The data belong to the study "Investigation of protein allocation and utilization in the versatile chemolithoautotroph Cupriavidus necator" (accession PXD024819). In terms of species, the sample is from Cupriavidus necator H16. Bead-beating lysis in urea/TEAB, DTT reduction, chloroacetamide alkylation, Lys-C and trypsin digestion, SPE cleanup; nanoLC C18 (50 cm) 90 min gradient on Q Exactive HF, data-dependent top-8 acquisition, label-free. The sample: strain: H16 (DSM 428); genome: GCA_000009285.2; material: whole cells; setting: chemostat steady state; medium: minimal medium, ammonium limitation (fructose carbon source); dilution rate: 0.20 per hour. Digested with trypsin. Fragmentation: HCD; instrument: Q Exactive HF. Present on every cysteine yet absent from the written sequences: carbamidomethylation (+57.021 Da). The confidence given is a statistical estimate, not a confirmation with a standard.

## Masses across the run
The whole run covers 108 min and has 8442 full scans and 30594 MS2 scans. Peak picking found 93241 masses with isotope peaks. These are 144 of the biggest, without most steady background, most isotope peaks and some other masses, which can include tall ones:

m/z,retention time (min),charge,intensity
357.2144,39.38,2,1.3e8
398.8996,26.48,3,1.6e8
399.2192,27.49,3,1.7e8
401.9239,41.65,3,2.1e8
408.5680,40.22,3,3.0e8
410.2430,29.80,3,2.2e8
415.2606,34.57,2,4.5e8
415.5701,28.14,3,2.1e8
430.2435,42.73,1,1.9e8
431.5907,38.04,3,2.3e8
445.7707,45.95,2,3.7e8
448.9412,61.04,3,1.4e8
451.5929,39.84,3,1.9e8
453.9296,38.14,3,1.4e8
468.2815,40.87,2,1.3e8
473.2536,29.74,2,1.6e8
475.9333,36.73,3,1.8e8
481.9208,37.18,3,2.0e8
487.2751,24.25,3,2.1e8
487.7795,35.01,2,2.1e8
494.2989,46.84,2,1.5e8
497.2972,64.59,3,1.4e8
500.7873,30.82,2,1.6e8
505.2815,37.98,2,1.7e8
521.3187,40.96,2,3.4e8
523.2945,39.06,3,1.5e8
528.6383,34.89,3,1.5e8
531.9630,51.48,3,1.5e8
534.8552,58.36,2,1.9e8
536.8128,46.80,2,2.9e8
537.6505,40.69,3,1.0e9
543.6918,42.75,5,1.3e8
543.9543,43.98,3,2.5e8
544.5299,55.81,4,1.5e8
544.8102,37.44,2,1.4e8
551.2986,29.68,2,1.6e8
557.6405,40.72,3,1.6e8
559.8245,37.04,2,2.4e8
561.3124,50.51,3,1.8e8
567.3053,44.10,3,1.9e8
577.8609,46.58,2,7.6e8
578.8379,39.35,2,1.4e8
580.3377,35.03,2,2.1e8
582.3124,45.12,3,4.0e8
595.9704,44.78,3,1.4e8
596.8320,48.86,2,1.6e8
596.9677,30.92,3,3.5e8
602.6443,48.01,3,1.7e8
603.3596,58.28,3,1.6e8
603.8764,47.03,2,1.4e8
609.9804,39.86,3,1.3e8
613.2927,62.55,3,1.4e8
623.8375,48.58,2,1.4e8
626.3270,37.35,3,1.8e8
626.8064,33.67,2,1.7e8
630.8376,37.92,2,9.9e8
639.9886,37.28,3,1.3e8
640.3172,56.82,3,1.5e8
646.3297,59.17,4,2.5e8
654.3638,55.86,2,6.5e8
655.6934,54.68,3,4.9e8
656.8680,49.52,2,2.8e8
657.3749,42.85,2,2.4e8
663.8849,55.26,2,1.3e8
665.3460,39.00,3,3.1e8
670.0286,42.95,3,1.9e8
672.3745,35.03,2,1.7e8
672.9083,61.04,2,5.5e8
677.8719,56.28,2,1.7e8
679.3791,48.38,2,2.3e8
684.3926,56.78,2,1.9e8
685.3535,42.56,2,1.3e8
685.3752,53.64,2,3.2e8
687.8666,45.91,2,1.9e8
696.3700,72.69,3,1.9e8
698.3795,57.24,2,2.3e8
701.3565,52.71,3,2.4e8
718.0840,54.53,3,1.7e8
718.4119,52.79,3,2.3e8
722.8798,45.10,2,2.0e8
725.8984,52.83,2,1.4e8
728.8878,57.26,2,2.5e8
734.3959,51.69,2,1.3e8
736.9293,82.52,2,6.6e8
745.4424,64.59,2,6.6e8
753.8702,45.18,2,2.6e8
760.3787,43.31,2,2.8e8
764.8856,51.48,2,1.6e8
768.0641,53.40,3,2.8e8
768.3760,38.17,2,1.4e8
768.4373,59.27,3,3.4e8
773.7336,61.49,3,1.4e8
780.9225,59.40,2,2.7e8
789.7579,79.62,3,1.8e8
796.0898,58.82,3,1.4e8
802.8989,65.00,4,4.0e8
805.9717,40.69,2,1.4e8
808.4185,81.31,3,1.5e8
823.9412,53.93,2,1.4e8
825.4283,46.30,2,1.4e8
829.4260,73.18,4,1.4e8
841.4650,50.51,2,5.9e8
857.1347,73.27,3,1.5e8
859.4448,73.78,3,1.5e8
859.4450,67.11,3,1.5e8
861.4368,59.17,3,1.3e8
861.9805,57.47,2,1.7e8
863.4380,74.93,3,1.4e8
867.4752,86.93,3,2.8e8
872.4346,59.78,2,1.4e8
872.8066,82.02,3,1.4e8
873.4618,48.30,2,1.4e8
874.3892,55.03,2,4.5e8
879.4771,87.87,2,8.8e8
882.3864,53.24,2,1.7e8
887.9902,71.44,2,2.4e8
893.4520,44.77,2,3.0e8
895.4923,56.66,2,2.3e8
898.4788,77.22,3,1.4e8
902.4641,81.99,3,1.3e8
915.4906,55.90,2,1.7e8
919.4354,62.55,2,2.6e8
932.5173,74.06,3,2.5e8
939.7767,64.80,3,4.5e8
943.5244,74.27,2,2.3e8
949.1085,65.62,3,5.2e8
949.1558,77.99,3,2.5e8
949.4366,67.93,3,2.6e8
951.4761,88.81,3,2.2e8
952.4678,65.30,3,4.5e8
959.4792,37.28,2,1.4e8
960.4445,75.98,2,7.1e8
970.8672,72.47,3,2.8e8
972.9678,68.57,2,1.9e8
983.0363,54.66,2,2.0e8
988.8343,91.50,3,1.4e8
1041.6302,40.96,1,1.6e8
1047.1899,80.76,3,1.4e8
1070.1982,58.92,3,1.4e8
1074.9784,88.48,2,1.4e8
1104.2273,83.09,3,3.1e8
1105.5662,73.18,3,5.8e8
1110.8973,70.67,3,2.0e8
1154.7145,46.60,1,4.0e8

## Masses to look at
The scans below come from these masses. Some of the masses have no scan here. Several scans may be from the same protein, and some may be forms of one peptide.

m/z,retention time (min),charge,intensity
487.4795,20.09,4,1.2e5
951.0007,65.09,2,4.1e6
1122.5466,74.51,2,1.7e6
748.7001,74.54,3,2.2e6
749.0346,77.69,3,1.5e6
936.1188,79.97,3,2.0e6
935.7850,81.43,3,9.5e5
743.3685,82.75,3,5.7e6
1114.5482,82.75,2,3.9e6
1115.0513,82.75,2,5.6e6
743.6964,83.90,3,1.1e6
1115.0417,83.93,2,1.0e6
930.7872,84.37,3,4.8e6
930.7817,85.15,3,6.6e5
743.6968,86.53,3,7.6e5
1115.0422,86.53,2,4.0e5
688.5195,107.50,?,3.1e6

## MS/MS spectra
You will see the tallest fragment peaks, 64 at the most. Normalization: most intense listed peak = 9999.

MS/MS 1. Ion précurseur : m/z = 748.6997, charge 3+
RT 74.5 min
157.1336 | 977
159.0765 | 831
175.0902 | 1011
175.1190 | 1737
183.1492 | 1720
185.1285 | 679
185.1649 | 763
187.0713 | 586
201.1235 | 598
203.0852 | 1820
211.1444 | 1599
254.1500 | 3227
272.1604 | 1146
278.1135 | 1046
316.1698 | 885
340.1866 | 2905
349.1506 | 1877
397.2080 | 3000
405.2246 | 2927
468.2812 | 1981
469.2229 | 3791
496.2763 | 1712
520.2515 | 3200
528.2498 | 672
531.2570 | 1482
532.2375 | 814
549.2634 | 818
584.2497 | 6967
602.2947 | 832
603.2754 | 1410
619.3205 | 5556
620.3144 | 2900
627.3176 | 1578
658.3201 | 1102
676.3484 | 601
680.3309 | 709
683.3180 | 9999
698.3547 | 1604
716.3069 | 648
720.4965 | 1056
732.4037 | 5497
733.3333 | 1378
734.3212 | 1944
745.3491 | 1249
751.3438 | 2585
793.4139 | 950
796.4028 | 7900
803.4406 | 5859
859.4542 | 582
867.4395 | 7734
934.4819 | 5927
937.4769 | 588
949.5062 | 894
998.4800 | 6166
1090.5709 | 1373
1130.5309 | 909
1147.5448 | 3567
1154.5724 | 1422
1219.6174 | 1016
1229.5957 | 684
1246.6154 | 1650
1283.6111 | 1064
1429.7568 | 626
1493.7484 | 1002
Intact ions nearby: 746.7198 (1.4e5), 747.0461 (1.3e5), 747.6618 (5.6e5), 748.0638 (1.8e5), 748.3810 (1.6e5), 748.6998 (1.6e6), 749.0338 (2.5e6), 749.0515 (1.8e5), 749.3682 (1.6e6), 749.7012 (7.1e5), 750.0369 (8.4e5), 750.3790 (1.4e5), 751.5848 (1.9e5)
Sequence: ASIYNAMPLEGVMALVDFM(ox)R [very strong]
Protein: Phosphoserine aminotransferase (serC, Q0KDI3)
Fragment matches:
175.12,y1
469.22,y3
584.25,y4
683.32,y5
796.40,y6
867.44,y7
998.48,y8
1154.57,y10
1283.61,y11
1493.75,y13
658.32,y17^3
159.08,b2
272.16,b3
549.26,b5
751.34,b7
1147.54,b11
1246.62,b12
405.22,y3-CH4SO
520.25,y4-CH4SO
619.32,y5-CH4SO
732.40,y6-CH4SO
803.44,y7-CH4SO
934.48,y8-CH4SO
1090.57,y10-CH4SO
1219.62,y11-CH4SO
1429.76,y13-CH4SO
254.15,b3-H2O
531.26,b5-H2O
532.24,b5-NH3
602.29,b6-H2O
603.28,b6-NH3
733.33,b7-H2O
734.32,b7-NH3
1229.60,b12-NH3
157.13,internal AL-CO
175.09,internal AM-CO
183.15,internal PL-CO
185.13,internal AL
187.07,internal EG
201.12,internal SI
203.09,internal AM
211.14,internal PL
278.11,internal YN
316.17,internal MAL
340.19,internal PLE
349.15,internal YNA
397.21,internal PLEG
496.28,internal PLEGV
627.32,internal PLEGVM

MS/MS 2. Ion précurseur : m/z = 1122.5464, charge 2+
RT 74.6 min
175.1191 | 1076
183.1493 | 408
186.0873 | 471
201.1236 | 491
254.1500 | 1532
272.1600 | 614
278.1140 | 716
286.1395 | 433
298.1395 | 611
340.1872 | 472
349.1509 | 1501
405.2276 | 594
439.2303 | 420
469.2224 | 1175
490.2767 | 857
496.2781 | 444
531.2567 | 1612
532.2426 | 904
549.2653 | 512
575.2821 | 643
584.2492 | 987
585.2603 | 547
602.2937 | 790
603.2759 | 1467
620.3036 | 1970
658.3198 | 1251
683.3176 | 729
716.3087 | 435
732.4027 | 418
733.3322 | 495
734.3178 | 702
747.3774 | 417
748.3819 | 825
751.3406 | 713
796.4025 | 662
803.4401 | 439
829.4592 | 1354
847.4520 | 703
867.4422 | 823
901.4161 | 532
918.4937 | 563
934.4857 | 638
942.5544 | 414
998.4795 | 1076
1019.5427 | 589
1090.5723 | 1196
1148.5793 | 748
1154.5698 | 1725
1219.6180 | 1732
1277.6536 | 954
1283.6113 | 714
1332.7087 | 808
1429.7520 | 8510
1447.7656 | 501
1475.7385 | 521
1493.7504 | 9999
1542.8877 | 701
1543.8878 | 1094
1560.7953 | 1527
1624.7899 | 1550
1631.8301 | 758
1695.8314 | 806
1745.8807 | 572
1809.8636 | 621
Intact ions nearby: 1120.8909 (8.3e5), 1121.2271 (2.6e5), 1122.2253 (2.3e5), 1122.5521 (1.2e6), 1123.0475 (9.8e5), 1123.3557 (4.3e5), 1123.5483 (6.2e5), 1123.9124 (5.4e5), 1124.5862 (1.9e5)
Same neutral mass as scan 1, in a different charge state and at about the same time. Shared peaks include that scan's y4, y5, y6, y7, y8, y10, y11 and y13.
Sequence: ASIYNAMPLEGVMALVDFM(ox)R [very strong]
Protein: Phosphoserine aminotransferase (serC, Q0KDI3)
Fragment matches:
175.12,y1
469.22,y3
584.25,y4
683.32,y5
796.40,y6
867.44,y7
998.48,y8
1154.57,y10
1283.61,y11
1493.75,y13
747.38,y13^2
1624.79,y14
1695.83,y15
1809.86,y16
272.16,b3
549.27,b5
620.30,b6
751.34,b7
405.23,y3-CH4SO
732.40,y6-CH4SO
803.44,y7-CH4SO
934.49,y8-CH4SO
1090.57,y10-CH4SO
1219.62,y11-CH4SO
1429.75,y13-CH4SO
1475.74,y13-H2O
1560.80,y14-CH4SO
1631.83,y15-CH4SO
1745.88,y16-CH4SO
254.15,b3-H2O
531.26,b5-H2O
532.24,b5-NH3
602.29,b6-H2O
603.28,b6-NH3
733.33,b7-H2O
734.32,b7-NH3
186.09,internal NA
201.12,internal SI
278.11,internal YN
286.14,internal EGV
340.19,internal PLE
349.15,internal YNA
496.28,internal PLEGV

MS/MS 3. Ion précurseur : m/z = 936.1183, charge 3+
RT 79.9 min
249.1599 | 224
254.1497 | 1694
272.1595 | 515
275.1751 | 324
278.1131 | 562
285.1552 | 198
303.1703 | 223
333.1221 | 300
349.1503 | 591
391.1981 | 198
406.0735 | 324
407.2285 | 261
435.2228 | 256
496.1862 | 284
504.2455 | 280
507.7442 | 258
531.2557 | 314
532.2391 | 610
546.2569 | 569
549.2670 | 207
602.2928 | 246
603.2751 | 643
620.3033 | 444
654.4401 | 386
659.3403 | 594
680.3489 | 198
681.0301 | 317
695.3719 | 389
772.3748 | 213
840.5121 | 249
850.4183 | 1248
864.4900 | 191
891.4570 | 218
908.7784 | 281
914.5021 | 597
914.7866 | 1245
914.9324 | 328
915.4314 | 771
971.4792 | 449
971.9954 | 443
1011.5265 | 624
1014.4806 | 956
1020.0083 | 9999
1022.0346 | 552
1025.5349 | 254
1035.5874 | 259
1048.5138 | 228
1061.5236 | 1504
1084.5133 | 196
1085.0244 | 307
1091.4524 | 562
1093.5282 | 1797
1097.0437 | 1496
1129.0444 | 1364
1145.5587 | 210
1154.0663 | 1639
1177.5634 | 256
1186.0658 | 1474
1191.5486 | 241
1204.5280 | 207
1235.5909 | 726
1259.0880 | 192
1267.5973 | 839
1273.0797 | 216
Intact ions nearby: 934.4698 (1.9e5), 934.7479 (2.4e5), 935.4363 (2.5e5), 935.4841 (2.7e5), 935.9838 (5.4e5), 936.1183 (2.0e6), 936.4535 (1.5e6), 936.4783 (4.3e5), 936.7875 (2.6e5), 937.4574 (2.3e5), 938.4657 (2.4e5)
Sequence: ASIYNAM(ox)PLEGVMALVDFMREFER via the M+1 peak [strong]
Protein: Phosphoserine aminotransferase (serC, Q0KDI3)
Fragment matches:
1014.48,y7
507.74,y7^2
772.37,y12^2
850.42,y14^2
914.93,y15^2
971.48,y16^2
1020.01,y17^2
1093.53,y18^2
1129.04,y19^2
1186.07,y20^2
1267.60,y21^2
272.16,b3
435.22,b4
549.27,b5
620.30,b6
1061.52,y18-CH4SO^2
1084.51,y18-H2O^2
1097.04,y19-CH4SO^2
1154.07,y20-CH4SO^2
1235.59,y21-CH4SO^2
1259.09,y21-NH3^2
254.15,b3-H2O
531.26,b5-H2O
532.24,b5-NH3
602.29,b6-H2O
603.28,b6-NH3
407.23,a4
278.11,internal YN
333.12,internal NAM(ox)
349.15,internal YNA
391.20,internal IYN
496.19,internal YNAM(ox)
915.43,y15^2 isotope
1085.02,y18-H2O^2 isotope

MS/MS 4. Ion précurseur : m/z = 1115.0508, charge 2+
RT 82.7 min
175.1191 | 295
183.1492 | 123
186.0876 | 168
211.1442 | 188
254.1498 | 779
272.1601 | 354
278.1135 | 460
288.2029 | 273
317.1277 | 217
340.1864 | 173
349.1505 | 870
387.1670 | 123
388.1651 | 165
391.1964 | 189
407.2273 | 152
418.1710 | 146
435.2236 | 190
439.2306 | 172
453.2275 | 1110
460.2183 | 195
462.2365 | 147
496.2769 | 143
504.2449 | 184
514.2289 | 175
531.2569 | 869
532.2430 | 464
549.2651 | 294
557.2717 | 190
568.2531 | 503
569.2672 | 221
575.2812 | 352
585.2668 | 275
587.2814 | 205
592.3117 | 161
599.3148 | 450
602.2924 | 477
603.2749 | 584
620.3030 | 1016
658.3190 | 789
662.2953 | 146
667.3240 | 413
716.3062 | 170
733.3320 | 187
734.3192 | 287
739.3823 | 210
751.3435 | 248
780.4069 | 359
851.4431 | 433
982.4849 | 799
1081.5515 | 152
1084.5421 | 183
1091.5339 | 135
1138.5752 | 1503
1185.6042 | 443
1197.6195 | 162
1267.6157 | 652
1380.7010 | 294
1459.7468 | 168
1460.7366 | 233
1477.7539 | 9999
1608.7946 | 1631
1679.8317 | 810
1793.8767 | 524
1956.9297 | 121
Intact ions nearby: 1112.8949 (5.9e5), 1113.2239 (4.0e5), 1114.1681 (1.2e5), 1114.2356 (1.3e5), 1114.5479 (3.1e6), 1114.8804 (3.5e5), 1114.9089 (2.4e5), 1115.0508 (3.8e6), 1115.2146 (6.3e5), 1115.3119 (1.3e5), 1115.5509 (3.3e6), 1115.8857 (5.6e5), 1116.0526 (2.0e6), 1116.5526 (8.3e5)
Sequence: ASIYNAMPLEGVMALVDFMR via the M+1 peak [very strong]
Protein: Phosphoserine aminotransferase (serC, Q0KDI3)
Fragment matches:
175.12,y1
453.23,y3
568.25,y4
667.32,y5
780.41,y6
851.44,y7
982.48,y8
1081.55,y9
1138.58,y10
1267.62,y11
1380.70,y12
1477.75,y13
739.38,y13^2
1608.79,y14
1679.83,y15
1793.88,y16
1956.93,y17
272.16,b3
435.22,b4
549.27,b5
620.30,b6
751.34,b7
1459.75,y13-H2O
1460.74,y13-NH3
254.15,b3-H2O
531.26,b5-H2O
532.24,b5-NH3
602.29,b6-H2O
603.27,b6-NH3
733.33,b7-H2O
734.32,b7-NH3
407.23,a4
592.31,a6
183.15,internal PL-CO
186.09,internal NA
211.14,internal PL
278.11,internal YN
317.13,internal NAM
340.19,internal PLE
349.15,internal YNA
391.20,internal IYN
462.24,internal IYNA
496.28,internal PLEGV

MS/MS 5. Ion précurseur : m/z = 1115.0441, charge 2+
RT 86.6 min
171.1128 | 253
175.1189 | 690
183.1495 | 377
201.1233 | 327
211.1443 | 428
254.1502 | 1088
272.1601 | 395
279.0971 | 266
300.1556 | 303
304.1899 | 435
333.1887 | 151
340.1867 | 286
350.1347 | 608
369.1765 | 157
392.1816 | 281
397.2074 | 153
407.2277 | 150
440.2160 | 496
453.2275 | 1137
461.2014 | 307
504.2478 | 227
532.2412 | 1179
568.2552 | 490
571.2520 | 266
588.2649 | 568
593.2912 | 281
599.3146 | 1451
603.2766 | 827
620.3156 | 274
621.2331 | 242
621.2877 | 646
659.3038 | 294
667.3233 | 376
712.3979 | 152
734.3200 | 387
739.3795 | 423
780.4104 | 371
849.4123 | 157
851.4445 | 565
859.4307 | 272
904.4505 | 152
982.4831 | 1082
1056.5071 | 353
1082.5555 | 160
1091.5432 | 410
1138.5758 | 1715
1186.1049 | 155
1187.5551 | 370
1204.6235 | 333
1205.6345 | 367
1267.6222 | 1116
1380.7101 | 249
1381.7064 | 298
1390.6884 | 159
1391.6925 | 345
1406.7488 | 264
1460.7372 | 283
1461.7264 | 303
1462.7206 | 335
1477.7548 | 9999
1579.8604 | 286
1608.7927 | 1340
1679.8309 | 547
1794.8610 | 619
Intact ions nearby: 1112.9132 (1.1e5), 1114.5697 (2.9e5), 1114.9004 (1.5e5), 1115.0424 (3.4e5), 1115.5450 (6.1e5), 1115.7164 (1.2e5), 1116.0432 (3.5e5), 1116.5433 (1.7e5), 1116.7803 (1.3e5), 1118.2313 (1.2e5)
Against scan 2, this peptide measures about 15.00 Da lighter. Shared peaks include scan 2's b3 and y1. Shifted by that mass: that scan's y16 to 1794.86.
Sequence: ASIYN(deam)AMPLEGVMALVDFMR [very strong]
Protein: Phosphoserine aminotransferase (serC, Q0KDI3)
Fragment matches:
175.12,y1
453.23,y3
568.26,y4
667.32,y5
780.41,y6
851.44,y7
982.48,y8
1138.58,y10
1267.62,y11
1380.71,y12
1477.75,y13
739.38,y13^2
1608.79,y14
1679.83,y15
1794.86,y16
272.16,b3
621.29,b6
1460.74,y13-NH3
254.15,b3-H2O
532.24,b5-H2O
603.28,b6-H2O
734.32,b7-H2O
593.29,a6
183.15,internal PL-CO
201.12,internal SI
211.14,internal PL
279.10,internal YN(deam)
300.16,internal LEG
340.19,internal PLE
350.13,internal YN(deam)A
392.18,internal IYN(deam)
397.21,internal PLEG
1381.71,y12 isotope

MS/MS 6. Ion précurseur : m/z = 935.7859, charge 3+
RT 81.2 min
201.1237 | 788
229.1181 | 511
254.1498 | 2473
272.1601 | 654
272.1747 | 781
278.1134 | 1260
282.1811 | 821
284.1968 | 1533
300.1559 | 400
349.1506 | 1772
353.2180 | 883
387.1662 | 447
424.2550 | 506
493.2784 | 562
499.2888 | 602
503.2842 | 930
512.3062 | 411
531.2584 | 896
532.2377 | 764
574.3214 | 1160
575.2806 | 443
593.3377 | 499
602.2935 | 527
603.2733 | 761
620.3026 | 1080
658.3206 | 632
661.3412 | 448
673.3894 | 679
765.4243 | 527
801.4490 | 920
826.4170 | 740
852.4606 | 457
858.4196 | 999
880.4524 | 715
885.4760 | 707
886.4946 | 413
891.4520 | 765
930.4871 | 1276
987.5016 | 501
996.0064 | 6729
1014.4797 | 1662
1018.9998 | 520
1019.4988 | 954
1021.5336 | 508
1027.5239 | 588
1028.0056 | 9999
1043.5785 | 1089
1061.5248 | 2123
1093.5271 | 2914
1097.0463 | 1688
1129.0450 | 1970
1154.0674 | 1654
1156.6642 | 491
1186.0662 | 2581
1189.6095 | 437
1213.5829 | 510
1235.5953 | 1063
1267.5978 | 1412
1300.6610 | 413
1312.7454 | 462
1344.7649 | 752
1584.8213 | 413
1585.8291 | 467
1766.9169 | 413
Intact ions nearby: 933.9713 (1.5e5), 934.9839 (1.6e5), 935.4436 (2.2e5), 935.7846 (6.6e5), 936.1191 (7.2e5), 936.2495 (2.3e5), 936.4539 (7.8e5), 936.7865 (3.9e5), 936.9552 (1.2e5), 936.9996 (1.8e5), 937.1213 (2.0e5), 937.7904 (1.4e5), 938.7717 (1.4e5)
Against scan 2, this peptide measures about 561.26 Da heavier. Shared peaks include that scan's b3 and b6. Shifted by that mass, divided by the ion's charge: scan 2's y13^2 to 1028.01 (y17^2 here).
Sequence: ASIYNAMPLEGVM(ox)ALVDFMREFER [strong]; or ASIYNAMPLEGVMALVDFM(ox)REFER [very weak]
Same sequence; the site is what is uncertain.
Protein: Phosphoserine aminotransferase (serC, Q0KDI3)
Fragment matches (top candidate):
1014.48,y7
858.42,y14^2
1028.01,y17^2
1093.53,y18^2
1129.05,y19^2
1186.07,y20^2
1267.60,y21^2
272.16,b3
620.30,b6
826.42,y14-CH4SO^2
996.01,y17-CH4SO^2
1019.00,y17-H2O^2
1019.50,y17-NH3^2
1061.52,y18-CH4SO^2
1097.05,y19-CH4SO^2
1154.07,y20-CH4SO^2
1235.60,y21-CH4SO^2
254.15,b3-H2O
531.26,b5-H2O
532.24,b5-NH3
602.29,b6-H2O
603.27,b6-NH3
201.12,internal SI
278.11,internal YN
284.20,internal ALV
300.16,internal LEG
349.15,internal YNA

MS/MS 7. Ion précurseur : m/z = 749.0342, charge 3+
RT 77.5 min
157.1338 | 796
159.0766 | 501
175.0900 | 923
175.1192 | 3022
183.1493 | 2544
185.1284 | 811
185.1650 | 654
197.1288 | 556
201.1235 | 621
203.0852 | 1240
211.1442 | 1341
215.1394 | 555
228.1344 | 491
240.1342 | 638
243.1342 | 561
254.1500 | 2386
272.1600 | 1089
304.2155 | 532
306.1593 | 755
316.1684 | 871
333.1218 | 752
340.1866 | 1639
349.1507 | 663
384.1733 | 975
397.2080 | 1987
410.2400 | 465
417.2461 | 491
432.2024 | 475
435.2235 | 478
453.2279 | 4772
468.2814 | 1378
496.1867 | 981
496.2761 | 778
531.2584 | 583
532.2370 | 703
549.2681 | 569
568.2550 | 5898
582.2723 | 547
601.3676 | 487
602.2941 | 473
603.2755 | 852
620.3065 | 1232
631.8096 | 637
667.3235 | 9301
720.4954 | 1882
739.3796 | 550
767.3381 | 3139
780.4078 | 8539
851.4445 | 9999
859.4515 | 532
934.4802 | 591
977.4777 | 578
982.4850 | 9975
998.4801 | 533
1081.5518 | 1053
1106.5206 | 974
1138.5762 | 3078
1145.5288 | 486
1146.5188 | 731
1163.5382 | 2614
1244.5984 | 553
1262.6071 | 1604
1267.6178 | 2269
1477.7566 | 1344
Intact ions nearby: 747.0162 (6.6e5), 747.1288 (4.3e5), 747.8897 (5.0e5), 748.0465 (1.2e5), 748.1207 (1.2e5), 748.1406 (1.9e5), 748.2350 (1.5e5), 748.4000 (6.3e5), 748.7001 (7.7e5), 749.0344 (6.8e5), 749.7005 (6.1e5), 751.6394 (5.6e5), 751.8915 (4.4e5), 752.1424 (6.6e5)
Sequence: ASIYNAM(ox)PLEGVMALVDFMR via the M+1 peak [very strong]
Protein: Phosphoserine aminotransferase (serC, Q0KDI3)
Fragment matches:
175.12,y1
306.16,y2
453.23,y3
568.26,y4
667.32,y5
780.41,y6
851.44,y7
982.49,y8
1081.55,y9
1138.58,y10
1267.62,y11
1477.76,y13
739.38,y13^2
159.08,b2
272.16,b3
435.22,b4
549.27,b5
620.31,b6
767.34,b7
977.48,b9
1106.52,b10
1163.54,b11
1262.61,b12
254.15,b3-H2O
531.26,b5-H2O
532.24,b5-NH3
602.29,b6-H2O
603.28,b6-NH3
1145.53,b11-H2O
1146.52,b11-NH3
1244.60,b12-H2O
157.13,internal AL-CO
175.09,internal MA-CO
183.15,internal PL-CO
185.13,internal AL
201.12,internal SI
203.09,internal MA
211.14,internal PL
215.14,internal LE-CO
243.13,internal LE
316.17,internal MAL
333.12,internal NAM(ox)
340.19,internal PLE
349.15,internal YNA
397.21,internal PLEG
496.19,internal YNAM(ox)
496.28,internal PLEGV

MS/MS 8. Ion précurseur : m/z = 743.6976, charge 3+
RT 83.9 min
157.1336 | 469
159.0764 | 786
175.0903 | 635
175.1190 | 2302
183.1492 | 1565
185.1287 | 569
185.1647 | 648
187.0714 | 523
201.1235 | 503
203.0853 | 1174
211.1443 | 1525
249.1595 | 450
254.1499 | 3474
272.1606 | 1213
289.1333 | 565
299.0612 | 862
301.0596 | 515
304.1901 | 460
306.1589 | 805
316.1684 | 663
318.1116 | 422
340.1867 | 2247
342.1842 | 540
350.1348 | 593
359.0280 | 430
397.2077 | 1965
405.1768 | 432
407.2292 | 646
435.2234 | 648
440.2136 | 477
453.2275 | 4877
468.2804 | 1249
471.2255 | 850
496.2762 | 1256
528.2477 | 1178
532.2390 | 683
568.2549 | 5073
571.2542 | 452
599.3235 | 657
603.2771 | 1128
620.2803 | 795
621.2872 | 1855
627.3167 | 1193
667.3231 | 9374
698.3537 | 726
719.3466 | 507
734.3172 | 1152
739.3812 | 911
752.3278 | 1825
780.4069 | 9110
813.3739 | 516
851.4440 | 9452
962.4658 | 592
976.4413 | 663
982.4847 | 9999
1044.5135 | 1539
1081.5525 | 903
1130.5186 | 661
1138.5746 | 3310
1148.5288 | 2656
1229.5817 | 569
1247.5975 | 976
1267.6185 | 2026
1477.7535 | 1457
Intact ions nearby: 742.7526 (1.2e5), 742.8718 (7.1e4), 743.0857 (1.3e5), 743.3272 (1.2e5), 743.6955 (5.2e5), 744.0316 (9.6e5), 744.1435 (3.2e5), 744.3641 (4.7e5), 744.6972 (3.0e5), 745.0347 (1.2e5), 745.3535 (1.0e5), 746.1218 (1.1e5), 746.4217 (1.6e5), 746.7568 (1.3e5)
The same neutral mass as scan 5, in a different charge state, but 3 min earlier. The peaks in common include scan 5's y5, y6, y7, y8, y10, y11, y13 and y13^2.
Sequence: ASIYN(deam)AMPLEGVMALVDFMR [very strong]
Protein: Phosphoserine aminotransferase (serC, Q0KDI3)
Fragment matches:
175.12,y1
306.16,y2
453.23,y3
568.25,y4
667.32,y5
780.41,y6
851.44,y7
982.48,y8
1081.55,y9
1138.57,y10
1267.62,y11
1477.75,y13
739.38,y13^2
159.08,b2
272.16,b3
435.22,b4
621.29,b6
752.33,b7
962.47,b9
1148.53,b11
1247.60,b12
289.13,y2-NH3
254.15,b3-H2O
532.24,b5-H2O
603.28,b6-H2O
734.32,b7-H2O
1130.52,b11-H2O
1229.58,b12-H2O
407.23,a4
157.13,internal AL-CO
175.09,internal AM-CO
183.15,internal PL-CO
185.13,internal AL
187.07,internal N(deam)A
201.12,internal SI
203.09,internal AM
211.14,internal PL
316.17,internal MAL
318.11,internal N(deam)AM
340.19,internal PLE
342.18,internal MPL
350.13,internal YN(deam)A
397.21,internal PLEG
471.23,internal MPLE
496.28,internal PLEGV
627.32,internal PLEGVM

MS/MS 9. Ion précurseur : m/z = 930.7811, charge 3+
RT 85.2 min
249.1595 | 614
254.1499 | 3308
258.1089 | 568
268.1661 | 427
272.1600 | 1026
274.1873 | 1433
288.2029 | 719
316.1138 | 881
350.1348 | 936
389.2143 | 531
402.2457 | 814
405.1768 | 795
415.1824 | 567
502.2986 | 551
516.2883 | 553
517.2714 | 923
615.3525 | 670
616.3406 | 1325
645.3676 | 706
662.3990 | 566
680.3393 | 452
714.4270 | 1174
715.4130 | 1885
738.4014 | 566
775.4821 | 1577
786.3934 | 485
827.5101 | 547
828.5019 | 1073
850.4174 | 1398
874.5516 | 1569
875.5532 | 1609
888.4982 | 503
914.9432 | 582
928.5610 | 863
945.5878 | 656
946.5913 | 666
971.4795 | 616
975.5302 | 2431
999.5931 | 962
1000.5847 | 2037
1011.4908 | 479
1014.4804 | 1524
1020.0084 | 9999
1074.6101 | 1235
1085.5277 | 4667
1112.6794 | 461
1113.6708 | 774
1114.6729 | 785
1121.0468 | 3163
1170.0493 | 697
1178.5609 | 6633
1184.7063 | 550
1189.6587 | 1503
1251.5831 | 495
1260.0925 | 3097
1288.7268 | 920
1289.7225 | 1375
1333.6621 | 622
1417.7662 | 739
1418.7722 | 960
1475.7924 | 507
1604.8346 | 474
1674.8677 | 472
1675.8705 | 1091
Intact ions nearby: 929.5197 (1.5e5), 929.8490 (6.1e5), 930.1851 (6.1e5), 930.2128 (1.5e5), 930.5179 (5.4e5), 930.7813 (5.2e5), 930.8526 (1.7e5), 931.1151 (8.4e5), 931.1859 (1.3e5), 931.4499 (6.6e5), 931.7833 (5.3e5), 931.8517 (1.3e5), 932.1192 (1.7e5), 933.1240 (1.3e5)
Compared with scan 5, this peptide measures about 561.25 Da heavier. Recurring here: that scan's b3. Shifted by that mass, divided by the ion's charge: scan 5's y3 to 1014.48 (y7 here), y13^2 to 1020.01 (y17^2 here).
Sequence: ASIYN(deam)AMPLEGVMALVDFMREFER [strong]
Protein: Phosphoserine aminotransferase (serC, Q0KDI3)
Fragment matches:
1014.48,y7
850.42,y14^2
914.94,y15^2
971.48,y16^2
1020.01,y17^2
1085.53,y18^2
1121.05,y19^2
1178.56,y20^2
1260.09,y21^2
272.16,b3
1011.49,y17-NH3^2
1170.05,y20-NH3^2
1251.58,y21-NH3^2
254.15,b3-H2O
350.13,internal YN(deam)A

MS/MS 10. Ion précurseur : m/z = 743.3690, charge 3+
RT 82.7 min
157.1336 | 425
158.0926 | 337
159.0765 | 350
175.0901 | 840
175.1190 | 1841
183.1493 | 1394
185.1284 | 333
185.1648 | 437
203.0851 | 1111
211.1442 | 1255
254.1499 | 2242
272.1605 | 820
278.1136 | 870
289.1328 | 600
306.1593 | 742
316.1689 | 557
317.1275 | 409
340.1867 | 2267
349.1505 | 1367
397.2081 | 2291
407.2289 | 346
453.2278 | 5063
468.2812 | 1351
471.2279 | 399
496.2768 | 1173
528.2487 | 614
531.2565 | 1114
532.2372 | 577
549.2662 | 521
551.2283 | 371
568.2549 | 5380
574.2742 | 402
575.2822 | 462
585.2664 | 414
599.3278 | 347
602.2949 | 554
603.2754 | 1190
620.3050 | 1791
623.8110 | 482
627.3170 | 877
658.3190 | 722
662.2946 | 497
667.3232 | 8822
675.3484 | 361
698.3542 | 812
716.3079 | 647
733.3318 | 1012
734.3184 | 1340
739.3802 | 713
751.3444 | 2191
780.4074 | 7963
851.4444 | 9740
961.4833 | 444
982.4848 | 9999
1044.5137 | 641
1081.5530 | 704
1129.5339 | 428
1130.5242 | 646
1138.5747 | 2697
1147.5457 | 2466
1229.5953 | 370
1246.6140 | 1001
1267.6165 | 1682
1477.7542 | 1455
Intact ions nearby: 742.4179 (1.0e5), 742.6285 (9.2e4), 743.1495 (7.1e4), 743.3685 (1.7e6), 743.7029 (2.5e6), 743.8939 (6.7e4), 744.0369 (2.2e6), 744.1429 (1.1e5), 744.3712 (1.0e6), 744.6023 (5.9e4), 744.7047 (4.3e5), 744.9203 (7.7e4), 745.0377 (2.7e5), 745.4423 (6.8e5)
Relative to scan 8, this peptide measures about 0.99 Da lighter. Recurring here: that scan's y6, y7, y8, y9, y10, y11, y13 and y13^2. Moved by the same mass: that scan's b6 to 620.31, b7 to 751.34, b9 to 961.48, b11 to 1147.55, b12 to 1246.61.
Sequence: ASIYNAMPLEGVMALVDFMR [very strong]
Protein: Phosphoserine aminotransferase (serC, Q0KDI3)
Fragment matches:
175.12,y1
306.16,y2
453.23,y3
568.25,y4
667.32,y5
780.41,y6
851.44,y7
982.48,y8
1081.55,y9
1138.57,y10
1267.62,y11
1477.75,y13
739.38,y13^2
159.08,b2
272.16,b3
549.27,b5
620.31,b6
751.34,b7
961.48,b9
1147.55,b11
1246.61,b12
158.09,y1-NH3
289.13,y2-NH3
551.23,y4-NH3
254.15,b3-H2O
531.26,b5-H2O
532.24,b5-NH3
602.29,b6-H2O
603.28,b6-NH3
733.33,b7-H2O
734.32,b7-NH3
1129.53,b11-H2O
1130.52,b11-NH3
1229.60,b12-NH3
157.13,internal AL-CO
175.09,internal AM-CO
183.15,internal PL-CO
185.13,internal AL
203.09,internal AM
211.14,internal PL
278.11,internal YN
316.17,internal MAL
317.13,internal NAM
340.19,internal PLE
349.15,internal YNA
397.21,internal PLEG
471.23,internal MPLE
496.28,internal PLEGV
627.32,internal PLEGVM

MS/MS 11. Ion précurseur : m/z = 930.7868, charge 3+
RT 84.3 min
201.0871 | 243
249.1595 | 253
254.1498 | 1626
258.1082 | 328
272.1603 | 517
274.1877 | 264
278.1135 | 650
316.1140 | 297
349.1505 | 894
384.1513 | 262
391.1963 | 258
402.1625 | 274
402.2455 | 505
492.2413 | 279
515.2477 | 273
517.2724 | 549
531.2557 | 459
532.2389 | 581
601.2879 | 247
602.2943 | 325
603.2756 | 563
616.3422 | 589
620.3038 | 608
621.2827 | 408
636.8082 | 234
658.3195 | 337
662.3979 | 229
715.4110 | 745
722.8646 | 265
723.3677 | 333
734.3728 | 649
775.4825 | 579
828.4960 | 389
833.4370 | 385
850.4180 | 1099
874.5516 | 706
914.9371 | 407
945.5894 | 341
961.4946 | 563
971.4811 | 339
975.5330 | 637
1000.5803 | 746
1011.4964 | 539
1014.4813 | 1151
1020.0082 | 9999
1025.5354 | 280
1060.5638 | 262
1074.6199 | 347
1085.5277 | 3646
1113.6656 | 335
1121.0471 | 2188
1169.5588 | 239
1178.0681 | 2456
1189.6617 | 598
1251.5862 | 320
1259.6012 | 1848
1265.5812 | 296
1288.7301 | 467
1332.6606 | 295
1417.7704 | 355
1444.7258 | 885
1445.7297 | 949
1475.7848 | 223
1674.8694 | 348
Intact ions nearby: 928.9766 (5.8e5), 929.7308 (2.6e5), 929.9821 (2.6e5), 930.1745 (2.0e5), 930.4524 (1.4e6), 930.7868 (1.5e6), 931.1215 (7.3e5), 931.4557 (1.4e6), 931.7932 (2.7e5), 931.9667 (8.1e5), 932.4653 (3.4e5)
Sequence: ASIYNAMPLEGVMALVDFMREFER via the M+1 peak [strong]
Protein: Phosphoserine aminotransferase (serC, Q0KDI3)
Fragment matches:
1014.48,y7
850.42,y14^2
914.94,y15^2
971.48,y16^2
1020.01,y17^2
1085.53,y18^2
1121.05,y19^2
1178.07,y20^2
1259.60,y21^2
272.16,b3
620.30,b6
1011.50,y17-NH3^2
1169.56,y20-NH3^2
254.15,b3-H2O
531.26,b5-H2O
532.24,b5-NH3
602.29,b6-H2O
603.28,b6-NH3
278.11,internal YN
349.15,internal YNA
391.20,internal IYN

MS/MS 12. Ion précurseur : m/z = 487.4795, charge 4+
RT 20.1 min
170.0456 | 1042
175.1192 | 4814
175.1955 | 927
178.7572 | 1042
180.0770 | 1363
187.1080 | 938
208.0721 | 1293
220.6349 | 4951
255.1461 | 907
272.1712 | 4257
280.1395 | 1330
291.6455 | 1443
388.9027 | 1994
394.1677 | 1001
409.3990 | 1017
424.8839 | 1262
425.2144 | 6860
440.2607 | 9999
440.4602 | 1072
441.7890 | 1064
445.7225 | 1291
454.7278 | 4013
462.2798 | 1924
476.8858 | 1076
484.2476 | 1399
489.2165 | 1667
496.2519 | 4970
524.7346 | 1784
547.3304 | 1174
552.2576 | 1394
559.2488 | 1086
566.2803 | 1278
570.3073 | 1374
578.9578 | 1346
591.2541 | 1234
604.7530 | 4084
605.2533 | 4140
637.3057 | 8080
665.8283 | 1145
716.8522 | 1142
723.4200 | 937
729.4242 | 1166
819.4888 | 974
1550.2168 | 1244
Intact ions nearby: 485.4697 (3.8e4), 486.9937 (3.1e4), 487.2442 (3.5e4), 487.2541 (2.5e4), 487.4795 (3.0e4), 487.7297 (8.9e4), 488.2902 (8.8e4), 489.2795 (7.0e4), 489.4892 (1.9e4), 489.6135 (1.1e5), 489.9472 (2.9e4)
Sequence: AAHCAVTEHACIGEPAPR [strong]
Protein: Universal stress protein (H16_B0438, Q0K438)
Fragment matches:
175.12,y1
272.17,y2
440.26,y4
220.63,y4^2
280.14,b3
489.22,b9^2
524.73,b10^2
604.75,b11^2
559.25,b16^3
255.15,y2-NH3
605.25,b11^2 isotope

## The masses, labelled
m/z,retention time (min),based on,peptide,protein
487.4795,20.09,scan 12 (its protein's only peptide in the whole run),AAHCAVTEHACIGEPAPR,Universal stress protein (Q0K438) (rests on one peptide)
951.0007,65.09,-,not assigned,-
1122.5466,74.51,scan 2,ASIYNAMPLEGVMALVDFM(ox)R,serC
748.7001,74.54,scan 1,ASIYNAMPLEGVMALVDFM(ox)R,serC
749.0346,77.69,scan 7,ASIYNAM(ox)PLEGVMALVDFMR via the M+1 peak,serC
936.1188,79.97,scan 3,ASIYNAM(ox)PLEGVMALVDFMREFER via the M+1 peak,serC
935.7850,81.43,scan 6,ASIYNAMPLEGVM(ox)ALVDFMREFER (site uncertain),serC
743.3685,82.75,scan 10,ASIYNAMPLEGVMALVDFMR,serC
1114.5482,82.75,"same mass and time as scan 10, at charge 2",ASIYNAMPLEGVMALVDFMR,serC
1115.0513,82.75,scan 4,ASIYNAMPLEGVMALVDFMR via the M+1 peak,serC
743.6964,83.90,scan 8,ASIYN(deam)AMPLEGVMALVDFMR,serC
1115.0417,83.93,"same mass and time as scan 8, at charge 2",ASIYN(deam)AMPLEGVMALVDFMR,serC
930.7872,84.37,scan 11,ASIYNAMPLEGVMALVDFMREFER via the M+1 peak,serC
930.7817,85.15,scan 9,ASIYN(deam)AMPLEGVMALVDFMREFER,serC
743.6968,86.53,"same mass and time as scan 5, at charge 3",ASIYN(deam)AMPLEGVMALVDFMR,serC
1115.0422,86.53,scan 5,ASIYN(deam)AMPLEGVMALVDFMR,serC
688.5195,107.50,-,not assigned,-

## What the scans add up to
- Scans 1, 2, 3, 4, 5, 6, 7, 8, 9, 10 and 11: 2 peptides of Phosphoserine aminotransferase (serC, Q0KDI3). These scans cover residues 372-395 of its 398 residues.